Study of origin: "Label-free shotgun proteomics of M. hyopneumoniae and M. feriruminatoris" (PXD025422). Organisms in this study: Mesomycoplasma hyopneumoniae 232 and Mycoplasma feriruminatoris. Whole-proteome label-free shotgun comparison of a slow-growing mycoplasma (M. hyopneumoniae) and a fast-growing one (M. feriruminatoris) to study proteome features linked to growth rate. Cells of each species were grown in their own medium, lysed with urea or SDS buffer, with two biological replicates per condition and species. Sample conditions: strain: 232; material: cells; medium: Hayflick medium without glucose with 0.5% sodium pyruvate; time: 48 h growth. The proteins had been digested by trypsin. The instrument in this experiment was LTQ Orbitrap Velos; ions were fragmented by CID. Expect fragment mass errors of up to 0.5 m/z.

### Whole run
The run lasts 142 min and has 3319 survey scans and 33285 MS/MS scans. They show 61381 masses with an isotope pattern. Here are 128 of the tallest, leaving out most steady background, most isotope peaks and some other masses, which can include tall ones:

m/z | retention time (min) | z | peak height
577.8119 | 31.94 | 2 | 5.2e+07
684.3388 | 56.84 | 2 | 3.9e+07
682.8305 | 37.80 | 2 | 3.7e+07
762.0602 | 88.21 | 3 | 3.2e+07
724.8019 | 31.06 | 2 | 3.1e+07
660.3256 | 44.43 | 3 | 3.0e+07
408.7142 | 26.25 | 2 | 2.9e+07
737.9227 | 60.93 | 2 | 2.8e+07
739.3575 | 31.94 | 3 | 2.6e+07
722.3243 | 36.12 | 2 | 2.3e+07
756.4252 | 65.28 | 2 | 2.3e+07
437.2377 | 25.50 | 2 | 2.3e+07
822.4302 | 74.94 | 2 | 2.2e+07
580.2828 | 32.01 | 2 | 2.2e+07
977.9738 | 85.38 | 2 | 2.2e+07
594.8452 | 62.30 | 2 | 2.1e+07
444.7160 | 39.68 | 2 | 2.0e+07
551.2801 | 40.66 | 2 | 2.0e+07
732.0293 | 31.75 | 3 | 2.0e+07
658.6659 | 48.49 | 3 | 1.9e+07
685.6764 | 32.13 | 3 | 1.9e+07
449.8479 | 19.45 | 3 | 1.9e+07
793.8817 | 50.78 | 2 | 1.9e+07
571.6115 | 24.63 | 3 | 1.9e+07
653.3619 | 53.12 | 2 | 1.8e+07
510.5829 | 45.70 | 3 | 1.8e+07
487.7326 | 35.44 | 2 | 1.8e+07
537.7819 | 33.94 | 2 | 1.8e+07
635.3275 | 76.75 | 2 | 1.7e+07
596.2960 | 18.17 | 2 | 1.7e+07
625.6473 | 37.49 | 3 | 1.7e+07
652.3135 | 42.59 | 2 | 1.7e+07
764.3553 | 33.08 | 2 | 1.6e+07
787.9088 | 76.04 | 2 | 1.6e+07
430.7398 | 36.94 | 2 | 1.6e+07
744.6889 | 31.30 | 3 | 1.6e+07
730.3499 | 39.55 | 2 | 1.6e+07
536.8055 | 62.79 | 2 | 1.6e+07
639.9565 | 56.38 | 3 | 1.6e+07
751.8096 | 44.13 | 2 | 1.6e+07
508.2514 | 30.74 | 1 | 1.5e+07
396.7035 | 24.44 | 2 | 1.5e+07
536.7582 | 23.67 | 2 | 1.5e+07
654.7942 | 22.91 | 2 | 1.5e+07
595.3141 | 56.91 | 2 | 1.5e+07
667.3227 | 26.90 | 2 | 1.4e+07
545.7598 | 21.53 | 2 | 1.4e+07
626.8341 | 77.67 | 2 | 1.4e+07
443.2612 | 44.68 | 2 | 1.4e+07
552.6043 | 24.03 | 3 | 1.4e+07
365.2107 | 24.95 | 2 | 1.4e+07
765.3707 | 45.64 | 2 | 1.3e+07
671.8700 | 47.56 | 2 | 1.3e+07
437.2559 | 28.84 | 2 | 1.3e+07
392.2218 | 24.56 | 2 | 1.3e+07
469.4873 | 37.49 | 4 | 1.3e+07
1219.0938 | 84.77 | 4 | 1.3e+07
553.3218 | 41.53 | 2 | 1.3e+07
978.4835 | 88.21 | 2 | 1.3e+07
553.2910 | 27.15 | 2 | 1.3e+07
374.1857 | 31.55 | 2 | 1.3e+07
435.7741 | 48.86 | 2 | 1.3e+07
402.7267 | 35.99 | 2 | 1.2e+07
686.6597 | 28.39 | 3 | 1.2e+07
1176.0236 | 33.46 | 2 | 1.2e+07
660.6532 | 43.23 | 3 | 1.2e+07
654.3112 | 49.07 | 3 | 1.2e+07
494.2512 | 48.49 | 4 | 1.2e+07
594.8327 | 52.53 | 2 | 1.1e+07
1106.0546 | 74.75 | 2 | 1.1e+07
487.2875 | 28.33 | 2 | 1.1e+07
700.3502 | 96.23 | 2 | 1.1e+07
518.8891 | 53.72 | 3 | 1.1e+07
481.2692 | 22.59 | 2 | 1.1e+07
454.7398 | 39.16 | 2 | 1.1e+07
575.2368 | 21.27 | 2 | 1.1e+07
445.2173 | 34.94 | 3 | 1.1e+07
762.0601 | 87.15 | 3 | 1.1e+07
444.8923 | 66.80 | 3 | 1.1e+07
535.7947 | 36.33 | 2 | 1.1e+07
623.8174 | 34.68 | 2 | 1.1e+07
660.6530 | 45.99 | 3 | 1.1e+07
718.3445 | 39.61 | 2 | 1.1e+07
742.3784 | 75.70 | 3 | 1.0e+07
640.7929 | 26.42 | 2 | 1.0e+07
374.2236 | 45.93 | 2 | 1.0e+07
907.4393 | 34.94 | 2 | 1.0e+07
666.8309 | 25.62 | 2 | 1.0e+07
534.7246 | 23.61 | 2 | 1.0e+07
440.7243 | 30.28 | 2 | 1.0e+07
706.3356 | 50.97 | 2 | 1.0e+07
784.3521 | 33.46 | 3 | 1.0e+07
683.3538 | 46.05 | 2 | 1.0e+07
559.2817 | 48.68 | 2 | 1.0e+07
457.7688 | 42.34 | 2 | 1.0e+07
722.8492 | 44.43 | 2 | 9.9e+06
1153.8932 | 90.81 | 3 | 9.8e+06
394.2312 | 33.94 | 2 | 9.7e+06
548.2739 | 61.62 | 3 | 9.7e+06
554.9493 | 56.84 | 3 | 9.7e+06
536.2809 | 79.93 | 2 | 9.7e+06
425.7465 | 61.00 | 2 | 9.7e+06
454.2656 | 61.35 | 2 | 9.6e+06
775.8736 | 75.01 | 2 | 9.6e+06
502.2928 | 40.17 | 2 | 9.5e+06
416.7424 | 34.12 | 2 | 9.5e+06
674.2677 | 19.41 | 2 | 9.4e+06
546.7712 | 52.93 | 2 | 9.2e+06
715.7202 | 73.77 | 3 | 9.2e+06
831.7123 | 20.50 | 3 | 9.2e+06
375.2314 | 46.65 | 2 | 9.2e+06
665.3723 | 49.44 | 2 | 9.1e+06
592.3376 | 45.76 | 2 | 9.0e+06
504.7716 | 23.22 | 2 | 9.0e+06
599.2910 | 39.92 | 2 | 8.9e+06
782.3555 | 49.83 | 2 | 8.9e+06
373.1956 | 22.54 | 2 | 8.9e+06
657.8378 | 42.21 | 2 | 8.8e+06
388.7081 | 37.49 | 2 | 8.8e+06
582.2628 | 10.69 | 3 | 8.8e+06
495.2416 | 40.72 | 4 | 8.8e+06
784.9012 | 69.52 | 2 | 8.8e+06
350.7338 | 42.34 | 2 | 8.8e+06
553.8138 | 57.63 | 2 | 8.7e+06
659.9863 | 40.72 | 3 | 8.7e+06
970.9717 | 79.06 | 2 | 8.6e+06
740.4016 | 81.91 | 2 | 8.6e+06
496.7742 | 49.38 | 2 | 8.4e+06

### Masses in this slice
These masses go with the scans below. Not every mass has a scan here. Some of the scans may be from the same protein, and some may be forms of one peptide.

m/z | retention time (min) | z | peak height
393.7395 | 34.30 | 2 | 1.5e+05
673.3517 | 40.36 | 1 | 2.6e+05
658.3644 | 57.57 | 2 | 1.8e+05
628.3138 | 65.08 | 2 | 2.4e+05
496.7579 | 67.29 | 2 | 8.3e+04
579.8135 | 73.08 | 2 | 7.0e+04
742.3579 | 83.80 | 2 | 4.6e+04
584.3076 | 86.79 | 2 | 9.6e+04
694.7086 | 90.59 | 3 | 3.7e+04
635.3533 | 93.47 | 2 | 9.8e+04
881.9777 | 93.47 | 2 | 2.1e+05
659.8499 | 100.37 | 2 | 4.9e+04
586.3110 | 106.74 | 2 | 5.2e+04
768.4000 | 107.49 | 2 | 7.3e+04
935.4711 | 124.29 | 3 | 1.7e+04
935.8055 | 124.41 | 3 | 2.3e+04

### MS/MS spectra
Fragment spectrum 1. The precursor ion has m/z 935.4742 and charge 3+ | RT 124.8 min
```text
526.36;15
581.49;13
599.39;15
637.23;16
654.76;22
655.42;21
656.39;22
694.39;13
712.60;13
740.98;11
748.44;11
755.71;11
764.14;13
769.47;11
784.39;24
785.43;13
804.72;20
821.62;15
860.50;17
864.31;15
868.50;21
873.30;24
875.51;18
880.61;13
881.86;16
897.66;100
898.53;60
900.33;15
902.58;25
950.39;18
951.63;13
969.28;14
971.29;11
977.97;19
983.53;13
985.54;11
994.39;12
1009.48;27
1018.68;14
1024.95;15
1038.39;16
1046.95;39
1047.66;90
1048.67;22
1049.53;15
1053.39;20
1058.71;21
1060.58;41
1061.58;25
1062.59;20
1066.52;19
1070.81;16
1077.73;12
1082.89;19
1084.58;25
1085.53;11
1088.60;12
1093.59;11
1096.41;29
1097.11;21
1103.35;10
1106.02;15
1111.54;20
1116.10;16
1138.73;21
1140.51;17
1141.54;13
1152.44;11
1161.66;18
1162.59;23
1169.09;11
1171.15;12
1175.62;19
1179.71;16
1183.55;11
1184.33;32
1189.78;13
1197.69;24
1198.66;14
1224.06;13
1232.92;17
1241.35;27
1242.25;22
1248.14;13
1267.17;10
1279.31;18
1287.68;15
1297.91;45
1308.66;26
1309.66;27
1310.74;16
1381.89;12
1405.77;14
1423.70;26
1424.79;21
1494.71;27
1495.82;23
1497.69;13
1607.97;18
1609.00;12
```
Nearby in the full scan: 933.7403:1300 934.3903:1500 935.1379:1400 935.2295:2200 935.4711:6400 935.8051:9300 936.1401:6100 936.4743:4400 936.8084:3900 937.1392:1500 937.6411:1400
Putative IDs:
1) IPLDSSVGVDTIIADFTYLEENQHK (confidence 0.99)
From: Thioredoxin domain-containing protein (mhp009, Q602E1, Mesomycoplasma hyopneumoniae)
Annotated peaks:
897.66: y7
898.53: y7+i
1297.91: y23(2+)
1060.58: y8
1046.95: y18(2+)
1241.35: y22(2+)
1494.71: y12
1309.66: y10+i
1423.70: y11
1308.66: y10
1084.58: b11
1061.58: y8+i
784.39: y6
1197.69: b12
1495.82: y12+i
655.42: y5
1424.79: y11+i
868.50: b9
804.72: y13(2+)
1161.66: y9
1179.71: b12-H2O
599.39: b12(2+)
526.36: y4 or b5
1018.68: y17(2+)
969.28: y16(2+)
1198.66: b12+i
785.43: y6+i
694.39: b7-H2O
983.53: b10
1381.89: b14
1085.53: b11+i
1183.55: y21(2+)
769.47: b8

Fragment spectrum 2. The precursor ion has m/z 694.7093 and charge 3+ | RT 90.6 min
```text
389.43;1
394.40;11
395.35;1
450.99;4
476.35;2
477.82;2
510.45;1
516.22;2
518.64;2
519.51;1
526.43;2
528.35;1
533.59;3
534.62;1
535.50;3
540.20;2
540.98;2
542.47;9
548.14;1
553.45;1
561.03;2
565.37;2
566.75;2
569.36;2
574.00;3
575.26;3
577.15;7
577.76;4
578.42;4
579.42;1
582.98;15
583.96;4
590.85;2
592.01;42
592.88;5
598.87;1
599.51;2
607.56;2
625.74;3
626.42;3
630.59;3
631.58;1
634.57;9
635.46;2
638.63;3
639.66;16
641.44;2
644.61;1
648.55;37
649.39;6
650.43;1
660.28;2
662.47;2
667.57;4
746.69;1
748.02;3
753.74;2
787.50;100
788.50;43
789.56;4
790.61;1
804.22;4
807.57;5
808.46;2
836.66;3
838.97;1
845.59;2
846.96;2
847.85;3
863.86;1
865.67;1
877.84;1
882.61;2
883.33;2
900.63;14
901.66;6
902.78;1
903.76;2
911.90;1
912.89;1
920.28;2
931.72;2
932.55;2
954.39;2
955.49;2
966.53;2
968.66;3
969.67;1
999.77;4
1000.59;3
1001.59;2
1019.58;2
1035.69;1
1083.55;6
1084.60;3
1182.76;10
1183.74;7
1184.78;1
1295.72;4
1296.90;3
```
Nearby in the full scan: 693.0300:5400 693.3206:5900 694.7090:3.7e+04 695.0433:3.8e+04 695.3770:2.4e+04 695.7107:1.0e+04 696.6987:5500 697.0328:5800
Putative IDs:
1) YRLSESAFEVIPITSELK (confidence 0.99)
From: Thioredoxin domain-containing protein (mhp009, Q602E1, Mesomycoplasma hyopneumoniae)
Annotated peaks:
787.50: y7
788.50: y7+i
592.01: b10(2+)
648.55: b11(2+)
639.66: b11-H2O(2+)
582.98: b10-H2O(2+)
900.63: y8
394.40: y7(2+)
1182.76: b10
634.57: y17-H2O(3+)
542.47: b9(2+)
1183.74: b10+i
901.66: y8+i
1083.55: b9
807.57: b7
804.22: b14(2+)
999.77: y9
1295.72: b11
638.63: y11(2+)
1084.60: b9+i
1296.90: b11+i
968.66: b17(2+)
1000.59: y9+i
476.35: y4
477.82: b8(2+)
954.39: b8
808.46: b7+i

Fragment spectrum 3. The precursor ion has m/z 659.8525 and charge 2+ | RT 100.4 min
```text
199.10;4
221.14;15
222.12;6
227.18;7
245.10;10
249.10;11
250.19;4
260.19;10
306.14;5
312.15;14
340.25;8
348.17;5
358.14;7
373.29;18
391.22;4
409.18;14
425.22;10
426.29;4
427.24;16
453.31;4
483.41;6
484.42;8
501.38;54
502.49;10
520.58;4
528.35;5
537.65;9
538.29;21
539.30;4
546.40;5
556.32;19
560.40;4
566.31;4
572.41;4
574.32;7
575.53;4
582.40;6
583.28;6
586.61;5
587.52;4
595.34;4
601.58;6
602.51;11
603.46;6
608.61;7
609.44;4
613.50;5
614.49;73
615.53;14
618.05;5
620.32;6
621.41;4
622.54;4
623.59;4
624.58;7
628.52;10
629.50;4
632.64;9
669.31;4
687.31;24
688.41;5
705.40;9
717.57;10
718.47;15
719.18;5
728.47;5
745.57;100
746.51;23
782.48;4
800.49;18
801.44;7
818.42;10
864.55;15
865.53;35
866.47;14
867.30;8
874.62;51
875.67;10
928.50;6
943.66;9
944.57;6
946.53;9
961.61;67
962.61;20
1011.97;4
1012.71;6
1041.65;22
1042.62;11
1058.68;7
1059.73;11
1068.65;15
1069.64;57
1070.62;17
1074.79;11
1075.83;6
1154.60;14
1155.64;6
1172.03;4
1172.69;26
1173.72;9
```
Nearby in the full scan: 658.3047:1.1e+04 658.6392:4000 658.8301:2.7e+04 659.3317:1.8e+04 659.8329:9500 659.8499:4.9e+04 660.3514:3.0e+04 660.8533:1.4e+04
Putative IDs:
1) EDISEMIQLLK (confidence 0.99)
From: Thioredoxin domain-containing protein (mhp009, Q602E1, Mesomycoplasma hyopneumoniae)
Annotated peaks:
745.57: y6
614.49: y5
961.61: y8
501.38: y4
874.62: y7
1172.69: b10
687.31: b6-H2O
746.51: y6+i
1041.65: b9-H2O
962.61: y8+i
556.32: b5-H2O
373.29: y3 or y6(2+)
800.49: b7-H2O
427.24: b4-H2O
615.53: y5+i
1154.60: b10-H2O
1074.79: y9
1042.62: b9-H2O+i
260.19: y2
502.49: y4+i
818.42: b7
245.10: b2
875.67: y7+i
1173.72: b10+i
705.40: b6
946.53: b8
340.25: b3-H2O
484.42: y4-NH3
574.32: b5
358.14: b3
801.44: b7-H2O+i
227.18: b2-H2O
483.41: y4-H2O
1075.83: y9+i
928.50: b8-H2O
688.41: b6-H2O+i
728.47: y6-NH3

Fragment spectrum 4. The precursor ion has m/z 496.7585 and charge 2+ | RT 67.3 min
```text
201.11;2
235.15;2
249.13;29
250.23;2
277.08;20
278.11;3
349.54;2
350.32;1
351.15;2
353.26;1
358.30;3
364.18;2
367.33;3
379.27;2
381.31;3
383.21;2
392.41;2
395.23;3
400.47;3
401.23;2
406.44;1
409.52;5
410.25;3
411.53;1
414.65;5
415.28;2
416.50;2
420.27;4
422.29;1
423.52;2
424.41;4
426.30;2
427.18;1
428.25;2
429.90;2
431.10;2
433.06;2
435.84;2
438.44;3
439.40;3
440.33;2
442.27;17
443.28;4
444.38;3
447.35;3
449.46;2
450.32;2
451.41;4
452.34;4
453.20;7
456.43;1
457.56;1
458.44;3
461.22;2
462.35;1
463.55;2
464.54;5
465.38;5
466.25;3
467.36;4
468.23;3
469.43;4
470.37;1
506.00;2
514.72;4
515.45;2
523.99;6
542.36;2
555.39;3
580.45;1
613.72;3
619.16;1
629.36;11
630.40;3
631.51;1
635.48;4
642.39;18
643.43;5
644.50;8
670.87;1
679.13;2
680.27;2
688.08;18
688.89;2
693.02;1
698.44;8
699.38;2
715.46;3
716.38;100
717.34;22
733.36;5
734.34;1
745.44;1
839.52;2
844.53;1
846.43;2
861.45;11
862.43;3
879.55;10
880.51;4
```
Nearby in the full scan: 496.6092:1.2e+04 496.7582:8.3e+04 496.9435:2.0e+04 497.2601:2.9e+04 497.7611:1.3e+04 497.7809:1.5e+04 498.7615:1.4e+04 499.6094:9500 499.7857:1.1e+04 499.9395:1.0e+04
Putative IDs:
1) IYSSFFTK (confidence 0.99)
From: Thioredoxin domain-containing protein (mhp009, Q602E1, Mesomycoplasma hyopneumoniae)
Annotated peaks:
716.38: y6
249.13: a2
717.34: y6+i
277.08: b2
861.45: y7-H2O
629.36: y5
879.55: y7
698.44: y6-H2O
880.51: y7+i
630.40: y5+i
395.23: y3
364.18: b3

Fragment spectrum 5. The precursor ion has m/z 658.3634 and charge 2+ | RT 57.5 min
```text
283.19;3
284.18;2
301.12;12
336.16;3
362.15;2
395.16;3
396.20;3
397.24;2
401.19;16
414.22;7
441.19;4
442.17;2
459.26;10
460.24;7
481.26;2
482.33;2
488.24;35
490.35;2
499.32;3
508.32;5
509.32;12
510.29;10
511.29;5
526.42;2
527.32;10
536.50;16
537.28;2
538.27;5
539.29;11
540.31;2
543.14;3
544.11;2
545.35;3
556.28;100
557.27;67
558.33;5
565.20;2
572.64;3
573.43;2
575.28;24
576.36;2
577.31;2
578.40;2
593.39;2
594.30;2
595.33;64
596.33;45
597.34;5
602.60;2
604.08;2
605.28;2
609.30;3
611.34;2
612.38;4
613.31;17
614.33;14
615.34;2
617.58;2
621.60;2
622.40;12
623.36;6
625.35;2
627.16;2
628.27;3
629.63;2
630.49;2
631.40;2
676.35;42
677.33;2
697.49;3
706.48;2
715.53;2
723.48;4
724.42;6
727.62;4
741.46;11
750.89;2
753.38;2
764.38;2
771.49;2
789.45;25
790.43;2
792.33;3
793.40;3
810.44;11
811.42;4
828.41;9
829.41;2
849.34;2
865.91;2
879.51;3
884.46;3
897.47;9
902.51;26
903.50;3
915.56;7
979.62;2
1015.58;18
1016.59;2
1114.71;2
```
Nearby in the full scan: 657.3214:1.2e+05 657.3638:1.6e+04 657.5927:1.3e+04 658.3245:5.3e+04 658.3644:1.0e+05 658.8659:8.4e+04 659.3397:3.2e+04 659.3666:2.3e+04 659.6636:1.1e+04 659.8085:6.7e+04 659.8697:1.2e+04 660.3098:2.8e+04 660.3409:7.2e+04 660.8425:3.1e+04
Putative IDs:
1) NSVILITSSPER (confidence 0.99)
From: Thioredoxin domain-containing protein (mhp009, Q602E1, Mesomycoplasma hyopneumoniae)
Annotated peaks:
676.35: y6
488.24: y4
902.51: y8
789.45: y7
575.28: y5
1015.58: y9
401.19: y3
301.12: b3
622.40: b6-H2O
509.32: b5-H2O
741.46: b7
810.44: b8-H2O
527.32: b5
897.47: b9-H2O
828.41: b8
414.22: b4
915.56: b9
724.42: b7-NH3
508.32: y9(2+)
723.48: b7-H2O
612.38: a6
903.50: y8+i
283.19: b3-H2O
884.46: y8-H2O
1114.71: y10
677.33: y6+i
829.41: b8+i
1016.59: y9+i
576.36: y5+i
790.43: y7+i

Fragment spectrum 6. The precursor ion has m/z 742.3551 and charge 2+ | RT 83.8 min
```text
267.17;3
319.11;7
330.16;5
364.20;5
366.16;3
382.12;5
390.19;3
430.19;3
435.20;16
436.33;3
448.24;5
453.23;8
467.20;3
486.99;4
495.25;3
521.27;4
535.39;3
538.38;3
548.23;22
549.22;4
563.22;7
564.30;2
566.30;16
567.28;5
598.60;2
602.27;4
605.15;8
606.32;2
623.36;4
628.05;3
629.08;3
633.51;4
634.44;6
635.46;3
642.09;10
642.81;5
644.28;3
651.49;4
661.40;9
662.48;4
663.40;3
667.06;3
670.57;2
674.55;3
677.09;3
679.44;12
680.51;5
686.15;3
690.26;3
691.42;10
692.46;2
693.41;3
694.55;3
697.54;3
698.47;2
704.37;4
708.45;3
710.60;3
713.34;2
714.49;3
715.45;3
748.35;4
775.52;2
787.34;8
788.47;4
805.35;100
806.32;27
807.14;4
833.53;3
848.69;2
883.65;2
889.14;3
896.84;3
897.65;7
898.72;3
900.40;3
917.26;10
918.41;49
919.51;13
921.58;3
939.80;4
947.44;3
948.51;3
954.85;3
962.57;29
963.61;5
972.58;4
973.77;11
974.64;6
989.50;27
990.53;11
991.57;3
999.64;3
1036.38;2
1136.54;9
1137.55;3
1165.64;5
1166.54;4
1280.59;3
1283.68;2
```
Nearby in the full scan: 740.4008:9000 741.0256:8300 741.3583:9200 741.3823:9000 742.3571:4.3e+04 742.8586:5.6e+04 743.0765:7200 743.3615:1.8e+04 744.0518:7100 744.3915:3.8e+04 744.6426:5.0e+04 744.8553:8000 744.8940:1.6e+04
Putative IDs:
1) ISFFALGGQDEN[Deamidated]GK (confidence 0.98)
From: Thioredoxin domain-containing protein (mhp009, Q602E1, Mesomycoplasma hyopneumoniae)
Annotated peaks:
805.35: y8
918.41: y9
989.50: y10
806.32: y8+i
548.23: b5-H2O
566.30: b5
919.51: y9+i
679.44: b6
990.53: y10+i
691.42: y6
1136.54: y11
661.40: b6-H2O
787.34: y8-H2O
563.22: y5
319.11: y3
680.51: b6+i
330.16: b3-H2O
567.28: b5+i
448.24: y4
1165.64: b11
651.49: a6
788.47: y8-H2O+i
662.48: b6-H2O+i
549.22: b5-H2O+i
1166.54: b11+i
748.35: y7
921.58: b9
538.38: a5
708.45: a7
430.19: y4-H2O
495.25: b4
900.40: y9-H2O
1280.59: b12
692.46: y6+i
775.52: b8-H2O
564.30: y5+i
1283.68: y12

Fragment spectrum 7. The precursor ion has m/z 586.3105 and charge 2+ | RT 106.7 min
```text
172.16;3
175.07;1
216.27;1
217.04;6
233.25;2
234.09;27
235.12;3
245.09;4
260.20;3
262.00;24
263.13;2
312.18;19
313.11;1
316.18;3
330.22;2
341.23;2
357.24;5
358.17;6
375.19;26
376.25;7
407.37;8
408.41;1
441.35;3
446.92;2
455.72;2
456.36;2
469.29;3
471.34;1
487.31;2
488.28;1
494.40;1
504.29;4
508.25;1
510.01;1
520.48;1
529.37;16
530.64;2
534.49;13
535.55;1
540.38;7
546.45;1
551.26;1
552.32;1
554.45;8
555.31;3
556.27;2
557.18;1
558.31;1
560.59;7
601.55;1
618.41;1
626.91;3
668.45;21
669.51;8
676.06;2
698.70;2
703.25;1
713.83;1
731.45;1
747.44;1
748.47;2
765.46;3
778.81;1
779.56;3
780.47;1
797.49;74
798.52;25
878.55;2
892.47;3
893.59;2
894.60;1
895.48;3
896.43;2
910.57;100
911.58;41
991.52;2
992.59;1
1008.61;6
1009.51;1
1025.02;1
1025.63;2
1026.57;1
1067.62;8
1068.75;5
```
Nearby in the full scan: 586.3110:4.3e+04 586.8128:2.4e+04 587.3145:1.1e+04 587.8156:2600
Putative IDs:
1) NFLENFFLK (confidence 0.99)
From: Thioredoxin domain-containing protein (mhp009, Q602E1, Mesomycoplasma hyopneumoniae)
Annotated peaks:
910.57: y7
797.49: y6
911.58: y7+i
234.09: a2
375.19: b3
798.52: y6+i
262.00: b2
668.45: y5
529.37: y8(2+)
669.51: y5+i
554.45: y4
407.37: y3
376.25: b3+i
358.17: b3-NH3
1008.61: b8-NH3
357.24: b3-H2O
504.29: b4
245.09: b2-NH3
765.46: b6
779.56: y6-H2O
555.31: y4+i
260.20: y2
895.48: b7-NH3
892.47: y7-H2O
1025.63: b8
896.43: b7-NH3+i
1009.51: b8-NH3+i
408.41: y3+i
1026.57: b8+i

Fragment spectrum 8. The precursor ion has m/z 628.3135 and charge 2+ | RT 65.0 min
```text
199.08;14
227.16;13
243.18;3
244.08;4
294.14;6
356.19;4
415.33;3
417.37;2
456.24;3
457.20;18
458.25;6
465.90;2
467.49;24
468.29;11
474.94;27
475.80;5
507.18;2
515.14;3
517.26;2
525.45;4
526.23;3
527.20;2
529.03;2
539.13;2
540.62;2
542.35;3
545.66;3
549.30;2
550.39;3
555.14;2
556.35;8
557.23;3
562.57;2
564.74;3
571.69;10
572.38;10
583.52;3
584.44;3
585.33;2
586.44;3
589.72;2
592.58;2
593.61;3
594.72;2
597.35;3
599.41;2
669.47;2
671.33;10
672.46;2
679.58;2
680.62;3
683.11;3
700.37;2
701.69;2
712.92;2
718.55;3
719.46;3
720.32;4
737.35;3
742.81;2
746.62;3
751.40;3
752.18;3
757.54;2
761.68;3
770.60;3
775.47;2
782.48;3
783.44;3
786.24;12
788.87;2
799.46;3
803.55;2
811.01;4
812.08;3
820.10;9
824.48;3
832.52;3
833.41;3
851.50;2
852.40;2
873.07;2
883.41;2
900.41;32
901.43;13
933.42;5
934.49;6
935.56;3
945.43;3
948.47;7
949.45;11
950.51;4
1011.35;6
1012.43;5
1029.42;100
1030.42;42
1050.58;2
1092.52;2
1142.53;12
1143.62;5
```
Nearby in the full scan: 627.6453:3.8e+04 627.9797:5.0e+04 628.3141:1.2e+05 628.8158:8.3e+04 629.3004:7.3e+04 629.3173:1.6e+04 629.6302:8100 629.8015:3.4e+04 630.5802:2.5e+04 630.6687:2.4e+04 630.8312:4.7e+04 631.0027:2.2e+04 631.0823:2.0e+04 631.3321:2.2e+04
Putative IDs:
1) ILENDDVYFK (confidence 0.99)
From: Thioredoxin domain-containing protein (mhp009, Q602E1, Mesomycoplasma hyopneumoniae)
Annotated peaks:
1029.42: y8
1030.42: y8+i
900.41: y7
457.20: y3
199.08: a2
227.16: b2
901.43: y7+i
1142.53: y9
786.24: y6
571.69: y9(2+)
671.33: y5
556.35: y4
294.14: y2
458.25: y3+i
934.49: a8
1143.62: y9+i
356.19: b3
557.23: y4+i
945.43: b8-NH3
799.46: b7
700.37: b6
672.46: y5+i
1092.52: b9-NH3
883.41: y7-NH3

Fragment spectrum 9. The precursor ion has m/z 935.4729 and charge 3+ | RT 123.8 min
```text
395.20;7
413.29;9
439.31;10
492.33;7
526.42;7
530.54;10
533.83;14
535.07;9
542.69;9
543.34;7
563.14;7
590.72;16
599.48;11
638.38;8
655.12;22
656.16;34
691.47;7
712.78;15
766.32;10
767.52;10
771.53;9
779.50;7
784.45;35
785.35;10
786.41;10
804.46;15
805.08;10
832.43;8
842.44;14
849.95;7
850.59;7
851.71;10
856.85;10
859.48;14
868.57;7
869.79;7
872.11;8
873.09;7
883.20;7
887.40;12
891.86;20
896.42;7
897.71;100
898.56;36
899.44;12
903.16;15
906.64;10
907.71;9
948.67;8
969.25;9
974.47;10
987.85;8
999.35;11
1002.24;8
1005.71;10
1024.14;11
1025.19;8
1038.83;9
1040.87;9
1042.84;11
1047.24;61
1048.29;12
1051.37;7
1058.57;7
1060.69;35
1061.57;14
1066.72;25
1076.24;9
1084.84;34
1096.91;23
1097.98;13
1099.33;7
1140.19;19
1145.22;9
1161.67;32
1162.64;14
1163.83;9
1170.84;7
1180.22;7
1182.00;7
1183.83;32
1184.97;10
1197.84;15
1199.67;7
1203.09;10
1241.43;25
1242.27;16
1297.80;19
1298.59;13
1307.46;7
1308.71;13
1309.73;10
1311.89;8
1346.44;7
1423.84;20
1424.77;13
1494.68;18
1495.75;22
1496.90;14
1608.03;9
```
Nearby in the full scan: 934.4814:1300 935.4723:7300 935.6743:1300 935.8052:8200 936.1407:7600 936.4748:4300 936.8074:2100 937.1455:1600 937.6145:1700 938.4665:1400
The same precursor as scan 1. The peaks in common include that scan's y11, y12, y13(2+), y16(2+), y18(2+), y21(2+), y22(2+) and y23(2+).
Putative IDs:
1) IPLDSSVGVDTIIADFTYLEENQHK (confidence 0.99)
From: Thioredoxin domain-containing protein (mhp009, Q602E1, Mesomycoplasma hyopneumoniae)
Annotated peaks:
897.71: y7
1047.24: y18(2+)
898.56: y7+i
784.45: y6
1060.69: y8
656.16: b13(2+)
1084.84: b11
1183.83: y21(2+)
1161.67: y9
1241.43: y22(2+)
1066.72: b11-H2O or b20-H2O(2+)
1096.91: y19(2+)
1423.84: y11
1297.80: y23(2+)
1140.19: y20(2+) or b21(2+)
1494.68: y12
590.72: b12-H2O(2+)
712.78: y11(2+) or b7
1197.84: b12
804.46: y13(2+)
1061.57: y8+i
1162.64: y9+i
1424.77: y11+i
1308.71: y10
599.48: b12(2+)
767.52: y6-NH3
439.31: b4
785.35: y6+i
1309.73: y10+i
969.25: y16(2+)
1608.03: y13
638.38: y5-NH3
1002.24: b19-H2O(2+)
868.57: b9
850.59: b9-H2O
1346.44: y24(2+)
691.47: b14(2+)

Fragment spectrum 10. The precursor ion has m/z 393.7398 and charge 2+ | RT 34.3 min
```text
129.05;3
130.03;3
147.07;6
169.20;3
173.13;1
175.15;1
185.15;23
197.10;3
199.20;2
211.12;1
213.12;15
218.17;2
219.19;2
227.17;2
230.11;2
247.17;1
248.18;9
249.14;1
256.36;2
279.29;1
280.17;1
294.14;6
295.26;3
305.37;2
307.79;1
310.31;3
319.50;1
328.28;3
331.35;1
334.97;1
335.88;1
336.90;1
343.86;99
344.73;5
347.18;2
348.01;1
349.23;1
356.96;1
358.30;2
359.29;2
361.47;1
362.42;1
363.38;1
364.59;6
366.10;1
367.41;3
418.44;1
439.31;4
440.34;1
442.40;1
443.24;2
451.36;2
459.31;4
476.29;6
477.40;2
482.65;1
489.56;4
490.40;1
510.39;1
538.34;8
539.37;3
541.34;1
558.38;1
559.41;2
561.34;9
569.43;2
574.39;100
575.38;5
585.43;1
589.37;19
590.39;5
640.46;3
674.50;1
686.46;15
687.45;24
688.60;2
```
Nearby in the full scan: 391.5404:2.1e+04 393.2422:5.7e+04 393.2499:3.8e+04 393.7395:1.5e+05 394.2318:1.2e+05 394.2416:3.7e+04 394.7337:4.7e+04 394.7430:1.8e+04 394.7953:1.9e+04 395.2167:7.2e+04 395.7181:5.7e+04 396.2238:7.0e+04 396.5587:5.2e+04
Putative IDs:
1) VLDQIAK (confidence 0.85)
From: Thioredoxin domain-containing protein (mhp009, Q602E1, Mesomycoplasma hyopneumoniae)
Annotated peaks:
574.39: y5
687.45: y6
185.15: a2
213.12: b2
147.07: y1
575.38: y5+i
439.31: b4-NH3
459.31: y4
130.03: y1-NH3
129.05: y1-H2O
328.28: b3
640.46: b6
310.31: b3-H2O
688.60: y6+i
440.34: b4-NH3+i

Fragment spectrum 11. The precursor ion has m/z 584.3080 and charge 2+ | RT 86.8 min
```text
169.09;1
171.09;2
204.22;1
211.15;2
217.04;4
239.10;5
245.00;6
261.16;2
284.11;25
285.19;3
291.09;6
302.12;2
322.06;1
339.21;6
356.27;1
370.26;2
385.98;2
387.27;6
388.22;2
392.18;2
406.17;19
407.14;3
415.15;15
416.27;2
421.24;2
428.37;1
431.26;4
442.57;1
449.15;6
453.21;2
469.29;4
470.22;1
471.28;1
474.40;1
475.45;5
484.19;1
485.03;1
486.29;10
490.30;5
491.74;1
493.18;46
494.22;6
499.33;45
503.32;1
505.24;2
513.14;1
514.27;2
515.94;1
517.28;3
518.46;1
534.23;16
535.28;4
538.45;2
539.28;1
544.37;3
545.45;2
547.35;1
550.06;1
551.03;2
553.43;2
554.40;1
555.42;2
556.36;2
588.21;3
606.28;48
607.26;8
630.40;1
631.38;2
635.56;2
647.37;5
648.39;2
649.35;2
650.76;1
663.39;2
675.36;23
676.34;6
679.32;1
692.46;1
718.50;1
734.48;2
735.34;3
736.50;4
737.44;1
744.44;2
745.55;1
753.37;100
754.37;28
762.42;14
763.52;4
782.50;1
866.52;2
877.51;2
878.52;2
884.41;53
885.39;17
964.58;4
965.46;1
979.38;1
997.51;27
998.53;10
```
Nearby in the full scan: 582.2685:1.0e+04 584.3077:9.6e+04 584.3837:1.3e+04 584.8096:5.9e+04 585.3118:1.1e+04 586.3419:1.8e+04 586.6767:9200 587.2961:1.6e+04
Putative IDs:
1) GILMFISDSGK (confidence 0.99)
From: Thioredoxin domain-containing protein (mhp009, Q602E1, Mesomycoplasma hyopneumoniae)
Annotated peaks:
753.37: y7
884.41: y8
606.28: y6
493.18: y5
499.33: y9(2+)
754.37: y7+i
997.51: y9
284.11: b3
675.36: b6
406.17: y4
885.39: y8+i
534.23: a5
415.15: b4
762.42: b7
998.53: y9+i
607.26: y6+i
676.34: b6+i
291.09: y3
494.22: y5+i
387.27: a4
647.37: a6
763.52: b7+i
964.58: b9
735.34: y7-H2O
544.37: b5-H2O
588.21: y6-H2O
407.14: y4+i
171.09: b2
416.27: b4+i
965.46: b9+i

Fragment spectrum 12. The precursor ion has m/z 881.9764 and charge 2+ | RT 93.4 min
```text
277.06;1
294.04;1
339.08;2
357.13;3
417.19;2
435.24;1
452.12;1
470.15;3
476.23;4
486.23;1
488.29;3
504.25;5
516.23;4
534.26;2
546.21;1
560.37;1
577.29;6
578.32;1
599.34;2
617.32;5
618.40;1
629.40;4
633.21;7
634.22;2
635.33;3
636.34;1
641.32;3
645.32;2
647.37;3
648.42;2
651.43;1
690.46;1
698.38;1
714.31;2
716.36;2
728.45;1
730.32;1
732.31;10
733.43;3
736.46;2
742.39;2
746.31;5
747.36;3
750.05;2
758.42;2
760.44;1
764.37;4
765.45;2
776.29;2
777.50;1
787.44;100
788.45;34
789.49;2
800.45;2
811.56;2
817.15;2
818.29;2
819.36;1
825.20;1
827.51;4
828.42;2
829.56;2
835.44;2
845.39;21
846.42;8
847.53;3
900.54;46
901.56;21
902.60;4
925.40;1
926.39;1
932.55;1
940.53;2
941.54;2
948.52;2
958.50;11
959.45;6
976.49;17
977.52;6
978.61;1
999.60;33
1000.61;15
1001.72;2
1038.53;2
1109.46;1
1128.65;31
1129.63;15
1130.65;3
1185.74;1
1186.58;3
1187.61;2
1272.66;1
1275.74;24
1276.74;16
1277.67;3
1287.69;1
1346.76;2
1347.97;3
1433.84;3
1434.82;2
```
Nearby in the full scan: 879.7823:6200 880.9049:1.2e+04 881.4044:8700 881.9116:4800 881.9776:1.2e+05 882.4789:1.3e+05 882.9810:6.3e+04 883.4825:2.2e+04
Relative to scan 2, the neutral mass is about 319.17 Da lighter. Recurring here: scan 2's y4, y7, y8 and y9. Shifted by that mass: scan 2's b7 to 488.29 (b5 here), b8 to 635.33 (b6 here), b9 to 764.37 (b7 here), b11 to 976.49 (b9 here).
Putative IDs:
1) LSESAFEVIPITSELK (confidence 0.99)
From: Thioredoxin domain-containing protein (mhp009, Q602E1, Mesomycoplasma hyopneumoniae)
Annotated peaks:
787.44: y7
900.54: y8
788.45: y7+i
999.60: y9
1128.65: y10
1275.74: y11
901.56: y8+i
845.39: b8-H2O
976.49: b9
1276.74: y11+i
1129.63: y10+i
1000.61: y9+i
958.50: b9-H2O
977.52: b9+i
577.29: y5
959.45: b9-H2O+i
746.31: b7-H2O
617.32: b6-H2O
764.37: b7
476.23: y4
488.29: b5
635.33: b6
1433.84: y13
1186.58: b11
470.15: b5-H2O
417.19: b4
765.45: b7+i
1187.61: b11+i
1434.82: y13+i
578.32: y5+i
618.40: b6-H2O+i
636.34: b6+i

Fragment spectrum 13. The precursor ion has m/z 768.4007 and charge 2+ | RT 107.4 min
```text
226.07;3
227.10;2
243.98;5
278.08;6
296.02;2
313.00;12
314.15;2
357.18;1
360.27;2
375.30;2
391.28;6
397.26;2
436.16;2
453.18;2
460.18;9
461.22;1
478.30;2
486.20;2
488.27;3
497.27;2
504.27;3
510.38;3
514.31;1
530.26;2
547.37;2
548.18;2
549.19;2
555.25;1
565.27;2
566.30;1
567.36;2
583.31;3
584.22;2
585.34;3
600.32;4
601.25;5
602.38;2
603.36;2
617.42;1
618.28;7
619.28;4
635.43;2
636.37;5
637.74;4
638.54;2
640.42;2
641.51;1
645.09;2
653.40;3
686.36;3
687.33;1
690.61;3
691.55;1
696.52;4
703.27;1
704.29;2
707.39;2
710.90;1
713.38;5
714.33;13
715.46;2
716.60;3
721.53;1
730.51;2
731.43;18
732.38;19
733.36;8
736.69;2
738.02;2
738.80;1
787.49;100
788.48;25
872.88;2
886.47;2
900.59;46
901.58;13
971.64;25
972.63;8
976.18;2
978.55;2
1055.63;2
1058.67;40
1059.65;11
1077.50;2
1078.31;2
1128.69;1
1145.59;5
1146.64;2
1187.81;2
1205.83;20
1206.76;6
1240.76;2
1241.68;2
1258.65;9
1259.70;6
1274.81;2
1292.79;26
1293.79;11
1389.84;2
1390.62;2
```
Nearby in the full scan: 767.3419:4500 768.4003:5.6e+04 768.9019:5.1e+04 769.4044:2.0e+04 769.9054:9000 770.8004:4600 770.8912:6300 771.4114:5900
Putative IDs:
1) NESFSALPWLIMK (confidence 0.99)
From: Thioredoxin domain-containing protein (mhp009, Q602E1, Mesomycoplasma hyopneumoniae)
Annotated peaks:
787.49: y6
900.59: y7
1058.67: y9
1292.79: y11
788.48: y6+i
971.64: y8
1205.83: y10
732.38: b7-NH3
731.43: b7-H2O
901.58: y7+i
1059.65: y9+i
1293.79: y11+i
1258.65: b11
460.18: b4-H2O
972.63: y8+i
733.36: b7-NH3+i
618.28: b6-H2O
1206.76: y10+i
391.28: y3
278.08: y2
1259.70: b11+i
1145.59: b10
636.37: b6
504.27: y4
226.07: b2-H2O
565.27: b5
547.37: b5-H2O
1146.64: b10+i
1389.84: b12

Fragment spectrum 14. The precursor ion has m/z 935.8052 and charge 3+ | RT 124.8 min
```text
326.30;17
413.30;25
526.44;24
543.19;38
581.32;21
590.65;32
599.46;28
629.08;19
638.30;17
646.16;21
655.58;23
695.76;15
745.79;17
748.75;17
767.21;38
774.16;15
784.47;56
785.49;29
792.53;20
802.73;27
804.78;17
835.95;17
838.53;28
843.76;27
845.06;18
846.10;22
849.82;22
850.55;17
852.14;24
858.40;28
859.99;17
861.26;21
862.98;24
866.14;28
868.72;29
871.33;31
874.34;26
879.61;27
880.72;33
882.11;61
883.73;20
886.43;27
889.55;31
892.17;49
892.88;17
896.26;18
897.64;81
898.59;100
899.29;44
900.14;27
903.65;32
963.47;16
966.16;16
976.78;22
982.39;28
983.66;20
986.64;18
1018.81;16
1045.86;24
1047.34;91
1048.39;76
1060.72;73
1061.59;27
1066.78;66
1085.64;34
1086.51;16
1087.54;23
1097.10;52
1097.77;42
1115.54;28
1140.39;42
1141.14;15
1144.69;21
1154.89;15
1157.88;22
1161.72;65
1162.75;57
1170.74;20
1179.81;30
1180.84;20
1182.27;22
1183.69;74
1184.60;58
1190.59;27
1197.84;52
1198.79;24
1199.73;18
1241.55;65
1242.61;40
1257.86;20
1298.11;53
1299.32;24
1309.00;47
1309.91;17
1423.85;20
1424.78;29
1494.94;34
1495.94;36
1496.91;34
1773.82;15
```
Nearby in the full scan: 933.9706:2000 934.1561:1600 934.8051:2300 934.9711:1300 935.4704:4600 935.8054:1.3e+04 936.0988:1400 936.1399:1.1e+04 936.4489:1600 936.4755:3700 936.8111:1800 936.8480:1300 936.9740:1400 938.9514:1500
Relative to scan 1, this peptide measures about 0.99 Da heavier. Shared peaks include that scan's b9, b10, b12(2+), y22(2+) and y23(2+).
Putative IDs:
1) IPLDSSVGVDTIIADFTYLEEN[Deamidated]QHK (confidence 0.55)
2) IPLDSSVGVDTIIADFTYLEENQ[Deamidated]HK (confidence 0.25)
Localization is not certain.
From: Thioredoxin domain-containing protein (mhp009, Q602E1, Mesomycoplasma hyopneumoniae), if the peptide is right
Annotated peaks for the first candidate:
898.59: y7
1066.78: b20-H2O(2+) or b11-H2O
1241.55: y22(2+)
1298.11: y23(2+)
1197.84: b12 or b22(2+)
1097.10: y19(2+)
1140.39: b21(2+)
1495.94: y12
590.65: b12-H2O(2+)
1179.81: b12-H2O
1424.78: y11
868.72: b9
599.46: b12(2+)
866.14: y23(3+)
526.44: b5
655.58: y10(2+)
1144.69: y9-H2O
983.66: b10
1180.84: b12-H2O+i
850.55: b9-H2O
748.75: y12(2+)

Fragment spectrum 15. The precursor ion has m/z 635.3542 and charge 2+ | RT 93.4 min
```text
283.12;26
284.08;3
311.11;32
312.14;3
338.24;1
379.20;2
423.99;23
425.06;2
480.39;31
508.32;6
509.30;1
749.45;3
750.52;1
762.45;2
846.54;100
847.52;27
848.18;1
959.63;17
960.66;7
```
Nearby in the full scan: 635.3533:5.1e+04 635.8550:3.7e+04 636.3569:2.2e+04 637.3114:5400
Putative IDs:
1) YFLPIQGLYR (confidence 0.99)
From: Thioredoxin domain-containing protein (mhp009, Q602E1, Mesomycoplasma hyopneumoniae)
Annotated peaks:
846.54: y7
311.11: b2
480.39: y8(2+)
847.52: y7+i
283.12: a2
423.99: y7(2+)
959.63: y8
960.66: y8+i
508.32: y4
749.45: y6
762.45: b6
338.24: y2
509.30: y4+i
750.52: y6+i

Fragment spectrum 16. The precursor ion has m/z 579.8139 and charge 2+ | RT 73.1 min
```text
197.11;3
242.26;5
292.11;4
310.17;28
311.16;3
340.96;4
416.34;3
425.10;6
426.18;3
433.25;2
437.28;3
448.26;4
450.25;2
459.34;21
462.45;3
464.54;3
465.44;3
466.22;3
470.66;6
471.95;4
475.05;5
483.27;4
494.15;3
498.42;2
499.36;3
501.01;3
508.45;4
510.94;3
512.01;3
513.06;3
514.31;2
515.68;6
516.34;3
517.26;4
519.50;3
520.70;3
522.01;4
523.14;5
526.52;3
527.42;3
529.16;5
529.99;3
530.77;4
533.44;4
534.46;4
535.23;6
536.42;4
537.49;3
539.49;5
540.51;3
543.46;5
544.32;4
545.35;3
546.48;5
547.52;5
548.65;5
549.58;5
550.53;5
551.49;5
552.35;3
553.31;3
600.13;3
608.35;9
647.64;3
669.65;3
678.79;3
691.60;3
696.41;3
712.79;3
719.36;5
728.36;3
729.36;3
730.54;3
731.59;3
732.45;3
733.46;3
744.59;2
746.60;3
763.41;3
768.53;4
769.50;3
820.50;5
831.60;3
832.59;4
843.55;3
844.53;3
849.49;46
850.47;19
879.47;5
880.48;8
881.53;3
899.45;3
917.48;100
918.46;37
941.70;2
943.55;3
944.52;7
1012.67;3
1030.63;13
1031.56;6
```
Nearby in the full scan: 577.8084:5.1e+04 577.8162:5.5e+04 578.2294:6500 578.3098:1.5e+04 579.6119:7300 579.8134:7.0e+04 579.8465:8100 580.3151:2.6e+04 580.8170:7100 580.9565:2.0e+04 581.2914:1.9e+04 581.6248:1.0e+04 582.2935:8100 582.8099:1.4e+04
Putative IDs:
1) KLPTFFDYK (confidence 0.95)
From: Thioredoxin domain-containing protein (mhp009, Q602E1, Mesomycoplasma hyopneumoniae)
Annotated peaks:
917.48: y7
849.49: b7
918.46: y7+i
310.17: y2
459.34: y7(2+)
850.47: b7+i
1030.63: y8
1031.56: y8+i
719.36: y5
242.26: b2
820.50: y6
899.45: y7-H2O

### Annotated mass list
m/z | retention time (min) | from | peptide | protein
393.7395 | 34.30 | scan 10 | VLDQIAK | mhp009
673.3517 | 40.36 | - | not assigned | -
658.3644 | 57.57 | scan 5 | NSVILITSSPER | mhp009
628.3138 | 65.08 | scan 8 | ILENDDVYFK | mhp009
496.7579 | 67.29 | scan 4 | IYSSFFTK | mhp009
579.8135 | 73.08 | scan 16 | KLPTFFDYK | mhp009
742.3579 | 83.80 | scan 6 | ISFFALGGQDEN[Deamidated]GK | mhp009
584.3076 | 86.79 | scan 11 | GILMFISDSGK | mhp009
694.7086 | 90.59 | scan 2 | YRLSESAFEVIPITSELK | mhp009
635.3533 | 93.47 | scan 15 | YFLPIQGLYR | mhp009
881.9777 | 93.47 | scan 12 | LSESAFEVIPITSELK | mhp009
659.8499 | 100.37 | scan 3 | EDISEMIQLLK | mhp009
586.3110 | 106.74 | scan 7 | NFLENFFLK | mhp009
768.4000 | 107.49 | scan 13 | NESFSALPWLIMK | mhp009
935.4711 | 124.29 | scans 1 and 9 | IPLDSSVGVDTIIADFTYLEENQHK | mhp009
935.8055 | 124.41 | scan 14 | IPLDSSVGVDTIIADFTYLEEN[Deamidated]QHK (uncertain) | mhp009, if the peptide is right

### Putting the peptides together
- Scans 1, 2, 3, 4, 5, 6, 7, 8, 9, 10, 11, 12, 13, 15 and 16: 14 peptides of Thioredoxin domain-containing protein (mhp009, Q602E1, Mesomycoplasma hyopneumoniae). These scans cover residues 4-17, 37-61, 72-84, 90-97, 107-124, 186-196, 211-219, 279-287, 294-305, 313-322, 346-352, 373-383 and 386-395 of its 673 residues. Scan 14 may belong here too.